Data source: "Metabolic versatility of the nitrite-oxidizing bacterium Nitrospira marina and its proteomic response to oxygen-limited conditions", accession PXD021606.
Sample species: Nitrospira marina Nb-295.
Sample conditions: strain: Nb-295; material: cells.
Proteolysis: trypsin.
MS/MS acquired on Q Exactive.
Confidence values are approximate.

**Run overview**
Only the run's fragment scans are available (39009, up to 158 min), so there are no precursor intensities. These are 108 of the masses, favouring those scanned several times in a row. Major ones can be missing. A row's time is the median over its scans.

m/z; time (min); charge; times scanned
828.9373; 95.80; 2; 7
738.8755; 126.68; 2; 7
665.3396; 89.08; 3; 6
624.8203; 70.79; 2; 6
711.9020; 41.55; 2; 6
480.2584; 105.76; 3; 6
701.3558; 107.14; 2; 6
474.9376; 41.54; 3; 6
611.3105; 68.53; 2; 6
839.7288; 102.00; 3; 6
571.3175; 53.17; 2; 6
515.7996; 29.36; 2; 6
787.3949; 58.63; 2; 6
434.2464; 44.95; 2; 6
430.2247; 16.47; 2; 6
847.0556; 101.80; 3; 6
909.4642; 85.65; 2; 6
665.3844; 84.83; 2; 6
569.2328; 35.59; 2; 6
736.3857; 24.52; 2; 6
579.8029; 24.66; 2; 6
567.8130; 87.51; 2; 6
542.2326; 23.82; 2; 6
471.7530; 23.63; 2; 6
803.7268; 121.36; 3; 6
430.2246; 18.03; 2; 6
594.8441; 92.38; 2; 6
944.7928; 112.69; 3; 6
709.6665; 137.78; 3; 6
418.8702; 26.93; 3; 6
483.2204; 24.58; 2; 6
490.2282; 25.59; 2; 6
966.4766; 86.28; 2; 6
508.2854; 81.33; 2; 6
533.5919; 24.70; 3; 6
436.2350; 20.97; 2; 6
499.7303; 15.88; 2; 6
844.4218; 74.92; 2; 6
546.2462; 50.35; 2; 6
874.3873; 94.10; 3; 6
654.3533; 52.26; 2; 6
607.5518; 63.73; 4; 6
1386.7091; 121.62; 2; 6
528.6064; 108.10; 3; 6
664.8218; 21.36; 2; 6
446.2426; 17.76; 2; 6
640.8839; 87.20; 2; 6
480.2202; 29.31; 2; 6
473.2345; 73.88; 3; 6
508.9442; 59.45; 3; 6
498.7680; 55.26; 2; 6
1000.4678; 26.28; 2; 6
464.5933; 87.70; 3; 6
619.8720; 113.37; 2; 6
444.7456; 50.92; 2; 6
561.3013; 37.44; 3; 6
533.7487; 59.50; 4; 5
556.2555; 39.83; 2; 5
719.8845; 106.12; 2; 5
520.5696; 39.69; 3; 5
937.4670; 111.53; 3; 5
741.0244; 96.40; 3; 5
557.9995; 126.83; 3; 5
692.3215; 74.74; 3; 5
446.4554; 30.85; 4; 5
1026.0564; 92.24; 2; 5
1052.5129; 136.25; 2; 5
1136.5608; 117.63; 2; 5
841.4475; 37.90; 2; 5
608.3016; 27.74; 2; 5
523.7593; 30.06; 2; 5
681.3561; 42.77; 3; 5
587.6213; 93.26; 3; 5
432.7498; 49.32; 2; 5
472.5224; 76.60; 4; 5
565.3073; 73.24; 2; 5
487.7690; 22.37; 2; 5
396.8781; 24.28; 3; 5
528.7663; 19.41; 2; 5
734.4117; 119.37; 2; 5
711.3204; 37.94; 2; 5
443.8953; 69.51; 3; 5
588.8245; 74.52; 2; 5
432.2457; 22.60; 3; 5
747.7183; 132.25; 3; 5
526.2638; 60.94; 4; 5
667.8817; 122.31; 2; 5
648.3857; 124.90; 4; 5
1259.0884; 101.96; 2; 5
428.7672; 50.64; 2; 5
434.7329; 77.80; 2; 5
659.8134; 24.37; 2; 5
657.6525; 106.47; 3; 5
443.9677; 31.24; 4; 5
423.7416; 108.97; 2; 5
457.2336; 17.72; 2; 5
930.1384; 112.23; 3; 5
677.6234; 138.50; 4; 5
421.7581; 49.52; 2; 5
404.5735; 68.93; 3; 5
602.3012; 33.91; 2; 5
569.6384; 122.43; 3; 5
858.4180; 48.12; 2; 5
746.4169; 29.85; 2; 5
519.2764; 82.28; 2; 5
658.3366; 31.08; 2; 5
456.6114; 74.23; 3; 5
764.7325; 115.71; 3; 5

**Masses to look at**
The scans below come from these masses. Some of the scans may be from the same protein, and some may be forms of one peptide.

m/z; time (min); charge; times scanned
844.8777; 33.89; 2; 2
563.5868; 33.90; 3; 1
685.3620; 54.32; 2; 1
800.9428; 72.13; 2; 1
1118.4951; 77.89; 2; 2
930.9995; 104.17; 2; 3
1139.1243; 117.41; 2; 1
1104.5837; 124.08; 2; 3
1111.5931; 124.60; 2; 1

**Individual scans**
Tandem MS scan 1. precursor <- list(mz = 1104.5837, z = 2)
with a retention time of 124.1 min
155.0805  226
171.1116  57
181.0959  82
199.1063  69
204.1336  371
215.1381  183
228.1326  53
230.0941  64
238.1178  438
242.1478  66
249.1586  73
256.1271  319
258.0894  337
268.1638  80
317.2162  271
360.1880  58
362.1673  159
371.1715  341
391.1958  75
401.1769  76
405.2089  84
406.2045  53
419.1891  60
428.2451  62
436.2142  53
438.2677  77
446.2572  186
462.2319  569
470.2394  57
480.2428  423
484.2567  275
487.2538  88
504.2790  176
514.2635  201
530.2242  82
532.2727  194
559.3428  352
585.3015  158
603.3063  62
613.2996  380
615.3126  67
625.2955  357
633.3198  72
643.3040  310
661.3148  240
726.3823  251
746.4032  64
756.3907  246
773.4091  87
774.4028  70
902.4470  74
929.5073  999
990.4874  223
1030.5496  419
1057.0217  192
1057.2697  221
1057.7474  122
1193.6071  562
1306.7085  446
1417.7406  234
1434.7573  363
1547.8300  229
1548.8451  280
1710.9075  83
Peptide candidates:
#1 EIGPTYLQLYTPC[Carbamidomethyl]ILEIGK (weak)
#2 EIGPTYIQLYTPC[Carbamidomethyl]ILEIGK (weak)
Protein: Pyruvate:ferredoxin oxidoreductase, beta subunit (porB, A0A0K2G8G1, Nitrospira moscoviensis)
Labelled peaks under the best match: y8 at 929.51, y10 at 1193.61, y11 at 1306.71, int. GPT-H2O at 238.12, b5-H2O at 480.24, y9 at 1030.55, int. PC[Carbamidomethyl]ILE at 613.30, y2 at 204.13, y12 at 1434.76, y5 at 559.34, int. PC[Carbamidomethyl]I at 371.17, int. PC[Carbamidomethyl] at 258.09, int. GPT at 256.13, b6-H2O at 643.30, y13 iso1 at 1548.85, int. PC[Carbamidomethyl]IL at 484.26, y3 at 317.22, int. PC[Carbamidomethyl]ILEI at 726.38, b7-H2O at 756.39, b6 at 661.31, y12-NH3 at 1417.74, y13 at 1547.83, int. GP at 155.08, y4 at 446.26, a2 at 215.14, int. PTY at 362.17, int. YLQ at 405.21, y14 at 1710.91, int. PT-H2O at 181.10, int. IGP at 268.16, b8 at 902.45, a6 at 633.32, b7 at 774.40, int. PT at 199.11, int. LQ at 242.15, a7 at 746.40, int. PC[Carbamidomethyl]-CO at 230.09, int. PTYLQ at 603.31, y4-H2O at 428.25, int. GPTY at 419.19, int. IG at 171.11

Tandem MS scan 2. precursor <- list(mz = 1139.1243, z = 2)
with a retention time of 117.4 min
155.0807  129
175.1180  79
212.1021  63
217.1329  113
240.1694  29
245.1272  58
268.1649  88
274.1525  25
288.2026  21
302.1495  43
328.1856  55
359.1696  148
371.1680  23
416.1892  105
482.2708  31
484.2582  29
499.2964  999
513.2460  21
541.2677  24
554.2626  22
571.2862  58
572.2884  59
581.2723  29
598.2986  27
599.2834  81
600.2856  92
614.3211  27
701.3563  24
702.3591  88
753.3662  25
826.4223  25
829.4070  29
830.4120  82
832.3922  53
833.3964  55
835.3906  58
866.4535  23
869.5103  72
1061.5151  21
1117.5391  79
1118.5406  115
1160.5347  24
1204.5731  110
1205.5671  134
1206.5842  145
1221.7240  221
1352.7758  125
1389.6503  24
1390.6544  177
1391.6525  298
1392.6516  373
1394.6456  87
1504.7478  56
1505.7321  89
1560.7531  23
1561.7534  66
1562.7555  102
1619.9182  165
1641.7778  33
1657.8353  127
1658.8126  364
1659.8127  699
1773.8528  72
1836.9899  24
Peptide candidates:
#1 LVDIGC[Carbamidomethyl]PAVMPLAAPIGSGLGIR (strong)
Protein: Thiazole synthase (thiG, A0A0K2GH65, Nitrospira moscoviensis)
Labelled peaks: y13 at 1221.72, y17 at 1619.92, y14 at 1352.78, y1 at 175.12, y9 at 869.51, b3 at 328.19, b8 at 826.42, y19 at 1836.99, y2 at 288.20

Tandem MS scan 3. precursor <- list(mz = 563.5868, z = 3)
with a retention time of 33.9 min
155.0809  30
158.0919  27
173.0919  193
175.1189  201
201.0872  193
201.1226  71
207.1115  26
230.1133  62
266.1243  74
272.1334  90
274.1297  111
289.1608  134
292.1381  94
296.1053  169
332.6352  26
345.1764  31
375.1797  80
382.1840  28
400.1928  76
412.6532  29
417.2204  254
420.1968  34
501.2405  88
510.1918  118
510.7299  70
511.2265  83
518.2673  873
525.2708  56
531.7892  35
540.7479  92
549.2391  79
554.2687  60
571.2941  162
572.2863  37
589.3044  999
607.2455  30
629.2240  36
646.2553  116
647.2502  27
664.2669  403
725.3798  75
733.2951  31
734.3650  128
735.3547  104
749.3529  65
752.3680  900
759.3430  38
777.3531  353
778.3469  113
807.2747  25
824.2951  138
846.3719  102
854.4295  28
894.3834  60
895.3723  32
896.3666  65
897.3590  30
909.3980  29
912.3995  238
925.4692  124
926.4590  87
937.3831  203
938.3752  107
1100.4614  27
Peptide candidates:
#1 GPHQEDIC[Carbamidomethyl]YATQNR (very strong)
Protein: 4-hydroxy-3-methylbut-2-enyl diphosphate reductase (ispH, A0A0K2G964, Nitrospira moscoviensis)
Labelled peaks: y5 at 589.30, y6 at 752.37, y4 at 518.27, b6 at 664.27, b7 at 777.35, y3 at 417.22, y7 at 912.40, b8 at 937.38, y1 at 175.12, int. AT at 173.09, y5-H2O at 571.29, y2 at 289.16, y6-H2O at 734.37, int. HQED at 510.19, b6-H2O at 646.26, b3-H2O at 274.13, b3 at 292.14, y2-NH3 at 272.13, y4-NH3 at 501.24, b5 at 549.24, y3-NH3 at 400.19, int. HQ at 266.12, a7 at 749.35, int. TQ at 230.11, y7-H2O at 894.38, b7-H2O at 759.34, b4 at 420.20, y7-NH3 at 895.37, int. PHQED at 607.25, b2 at 155.08, y1-NH3 at 158.09, b6-NH3 at 647.25, b6^2 at 332.64

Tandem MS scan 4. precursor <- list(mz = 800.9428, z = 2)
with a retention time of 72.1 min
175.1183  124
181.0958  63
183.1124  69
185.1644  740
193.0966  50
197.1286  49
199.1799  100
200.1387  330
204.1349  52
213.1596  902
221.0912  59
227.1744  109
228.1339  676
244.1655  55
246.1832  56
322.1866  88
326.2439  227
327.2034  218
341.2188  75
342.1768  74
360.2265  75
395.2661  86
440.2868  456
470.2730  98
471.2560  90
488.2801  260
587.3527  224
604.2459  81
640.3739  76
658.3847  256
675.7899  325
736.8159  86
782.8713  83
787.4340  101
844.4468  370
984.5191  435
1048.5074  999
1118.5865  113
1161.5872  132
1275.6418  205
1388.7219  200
Peptide candidates:
#1 IVLNVGM[Oxidation]GEAIQNVK (strong)
Protein: Large ribosomal subunit protein uL5 (rplE, A0ABM8R853, Nitrospira defluvii)
Labelled peaks: b2 at 213.16, a2 at 185.16, b4 at 440.29, y4 at 488.28, b3 at 326.24, int. VLN at 327.20, y12 at 1275.64, y13 at 1388.72, y11 at 1161.59, y4-H2O at 470.27, y4-NH3 at 471.26, y3 at 360.23, int. QNV at 342.18, y2 at 246.18

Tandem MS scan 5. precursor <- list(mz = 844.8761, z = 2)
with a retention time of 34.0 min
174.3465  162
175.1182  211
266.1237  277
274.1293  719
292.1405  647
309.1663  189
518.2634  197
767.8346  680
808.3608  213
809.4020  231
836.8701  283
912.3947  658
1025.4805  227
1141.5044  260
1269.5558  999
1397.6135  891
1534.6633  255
Same neutral mass as scan 3, in a different charge state and at about the same time. Recurring here: that scan's b3, y1, y4 and y7.
Peptide candidates:
#1 GPHQEDIC[Carbamidomethyl]YATQNR (very strong)
Protein: 4-hydroxy-3-methylbut-2-enyl diphosphate reductase (ispH, A0A0K2G964, Nitrospira moscoviensis)
Labelled peaks: y10 at 1269.56, y11 at 1397.61, b3-H2O at 274.13, y12^2 at 767.83, y7 at 912.39, b3 at 292.14, int. HQ at 266.12, y12 at 1534.66, y8 at 1025.48, y1 at 175.12, y4 at 518.26

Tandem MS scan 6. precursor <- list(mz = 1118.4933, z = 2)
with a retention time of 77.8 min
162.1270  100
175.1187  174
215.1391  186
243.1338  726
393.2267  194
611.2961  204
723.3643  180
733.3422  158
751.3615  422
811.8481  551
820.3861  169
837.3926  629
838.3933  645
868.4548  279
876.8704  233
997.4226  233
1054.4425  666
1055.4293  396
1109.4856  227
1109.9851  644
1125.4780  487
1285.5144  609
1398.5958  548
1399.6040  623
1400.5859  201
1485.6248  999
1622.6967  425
Peptide candidates:
#1 ELIEQ[Deamidated]HSLC[Carbamidomethyl]AGC[Carbamidomethyl]PESMAFR (strong)
Protein: Pyruvate:ferredoxin oxidoreductase, beta subunit (porB, A0A0K2G8G1, Nitrospira moscoviensis)
Labelled peaks: y13 at 1485.62, b2 at 243.13, y9 at 1054.44, b7 at 838.39, p-NH3^2 at 1109.99, y7 at 837.39, b12 at 1399.60, y11 at 1285.51, y14^2 at 811.85, y12 at 1398.60, y10 at 1125.48, y14 at 1622.70, b6 at 751.36, y8 at 997.42, p-H2O^2 at 1109.49, y5 at 611.30, y3 at 393.23, a2 at 215.14, a6 at 723.36, y1 at 175.12, b7-H2O at 820.39

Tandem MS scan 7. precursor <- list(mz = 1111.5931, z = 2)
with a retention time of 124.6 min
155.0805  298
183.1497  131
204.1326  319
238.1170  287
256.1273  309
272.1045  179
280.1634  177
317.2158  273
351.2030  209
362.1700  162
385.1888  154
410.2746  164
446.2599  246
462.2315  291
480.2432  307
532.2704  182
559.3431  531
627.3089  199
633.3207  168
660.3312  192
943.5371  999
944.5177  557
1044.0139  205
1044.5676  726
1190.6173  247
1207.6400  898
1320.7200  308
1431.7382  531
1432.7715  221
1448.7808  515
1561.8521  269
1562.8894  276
Peptide candidates:
#1 EIGPTYLQLYTPC[Propionamide]ILEIGK (weak)
#2 EIGPTYIQLYTPC[Propionamide]ILEIGK (very weak)
Protein: Pyruvate:ferredoxin oxidoreductase, beta subunit (porB, A0A0K2G8G1, Nitrospira moscoviensis), if the peptide is right
Labelled peaks under the best match: y8 at 943.54, y10 at 1207.64, y9 at 1044.57, y5 at 559.34, y12-NH3 at 1431.74, y12 at 1448.78, y2 at 204.13, int. GPT at 256.13, y11 at 1320.72, b5-H2O at 480.24, int. GP at 155.08, int. GPT-H2O at 238.12, y3 at 317.22, y13 at 1561.85, y10-NH3 at 1190.62, y4 at 446.26, int. PC[Propionamide] at 272.10, int. PTY at 362.17, int. PC[Propionamide]I at 385.19

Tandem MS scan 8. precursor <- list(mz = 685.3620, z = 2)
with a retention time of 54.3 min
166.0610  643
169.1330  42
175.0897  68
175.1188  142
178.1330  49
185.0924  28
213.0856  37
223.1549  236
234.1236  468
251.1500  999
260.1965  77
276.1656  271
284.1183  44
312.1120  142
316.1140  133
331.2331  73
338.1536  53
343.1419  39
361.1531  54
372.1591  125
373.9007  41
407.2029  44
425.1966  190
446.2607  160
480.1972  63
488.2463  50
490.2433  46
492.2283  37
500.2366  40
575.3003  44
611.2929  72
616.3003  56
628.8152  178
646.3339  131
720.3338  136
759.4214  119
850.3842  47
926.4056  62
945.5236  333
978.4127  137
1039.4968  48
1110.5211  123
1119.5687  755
Peptide candidates:
#1 IHC[Propionamide]SVLAEDAIK (strong)
Protein: Iron-sulfur cluster assembly scaffold protein IscU (iscU, A0ABM8QL31, Nitrospira defluvii)
Labelled peaks: b2 at 251.15, y10 at 1119.57, y9 at 945.52, a2 at 223.15, b3 at 425.20, y11^2 at 628.82, y4 at 446.26, int. HC[Propionamide] at 312.11, int. AED at 316.11, y6 at 646.33, b10 at 1110.52, y7 at 759.42, y2 at 260.20, y3 at 331.23, b5 at 611.29, int. C[Propionamide]SV at 361.15, b9 at 1039.50, y5 at 575.30, int. HC[Propionamide]-CO at 284.12, int. C[Propionamide]SV-H2O at 343.14

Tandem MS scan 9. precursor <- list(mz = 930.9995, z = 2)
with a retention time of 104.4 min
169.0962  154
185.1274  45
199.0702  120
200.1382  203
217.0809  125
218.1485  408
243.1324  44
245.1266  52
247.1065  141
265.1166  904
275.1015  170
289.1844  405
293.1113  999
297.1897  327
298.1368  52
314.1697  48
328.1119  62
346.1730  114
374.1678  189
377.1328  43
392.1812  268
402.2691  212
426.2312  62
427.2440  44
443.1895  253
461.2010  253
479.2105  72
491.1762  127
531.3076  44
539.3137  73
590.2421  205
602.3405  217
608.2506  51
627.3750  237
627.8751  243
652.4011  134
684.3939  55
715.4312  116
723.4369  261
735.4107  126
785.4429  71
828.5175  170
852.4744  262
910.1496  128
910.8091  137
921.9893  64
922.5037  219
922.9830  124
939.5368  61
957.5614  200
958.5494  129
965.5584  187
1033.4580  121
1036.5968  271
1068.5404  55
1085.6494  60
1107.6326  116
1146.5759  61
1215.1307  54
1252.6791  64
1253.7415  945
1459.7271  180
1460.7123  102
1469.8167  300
Peptide candidates:
#1 EYVSEPAKQ[Deamidated]LLAELAAK (very strong)
Protein: Pyruvate:ferredoxin oxidoreductase, beta subunit (porB, A0A0K2G8G1, Nitrospira moscoviensis)
Labelled peaks: b2 at 293.11, y12 at 1253.74, a2 at 265.12, y2 at 218.15, y3 at 289.18, int. PAK at 297.19, y14 at 1469.82, b3 at 392.18, b4-H2O at 461.20, y12^2 iso1 at 627.88, y12^2 at 627.38, y6 at 602.34, y4 at 402.27, b5-H2O at 590.24, y2-H2O at 200.14, y9 at 957.56, b3-H2O at 374.17, b13 at 1459.73, b2-H2O at 275.10, y8 at 828.52, int. PA at 169.10, int. PAKQ[Deamidated]LL at 652.40, y14^2 at 735.41, int. SE at 217.08, int. SE-H2O at 199.07, y7 at 715.43, int. PAKQ[Deamidated]L at 539.31, b4 at 479.21, p-H2O^2 at 921.99, int. EPAK at 426.23, b10 at 1146.58, y9-H2O at 939.54, y10 at 1085.65, int. EPA at 298.14, b5 at 608.25, int. LAE at 314.17, int. LA at 185.13, y5 at 531.31, int. Q[Deamidated]L at 243.13

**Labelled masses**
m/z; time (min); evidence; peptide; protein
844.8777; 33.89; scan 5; GPHQEDIC[Carbamidomethyl]YATQNR; ispH
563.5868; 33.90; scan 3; GPHQEDIC[Carbamidomethyl]YATQNR; ispH
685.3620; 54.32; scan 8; IHC[Propionamide]SVLAEDAIK; iscU
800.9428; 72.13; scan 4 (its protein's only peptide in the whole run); IVLNVGM[Oxidation]GEAIQNVK; rplE (rests on one peptide)
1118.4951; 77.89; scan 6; ELIEQ[Deamidated]HSLC[Carbamidomethyl]AGC[Carbamidomethyl]PESMAFR; porB
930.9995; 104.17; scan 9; EYVSEPAKQ[Deamidated]LLAELAAK; porB
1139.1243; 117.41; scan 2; LVDIGC[Carbamidomethyl]PAVMPLAAPIGSGLGIR; thiG
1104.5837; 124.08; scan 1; EIGPTYLQLYTPC[Carbamidomethyl]ILEIGK (I or L uncertain); porB
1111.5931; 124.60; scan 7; EIGPTYLQLYTPC[Propionamide]ILEIGK (uncertain); porB, if the peptide is right

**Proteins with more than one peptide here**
- Scans 1, 6 and 9: 3 peptides of Pyruvate:ferredoxin oxidoreductase, beta subunit (porB, A0A0K2G8G1, Nitrospira moscoviensis). These scans cover residues 44-62, 228-246 and 269-285 of its 302 residues. Scan 7 may belong here too.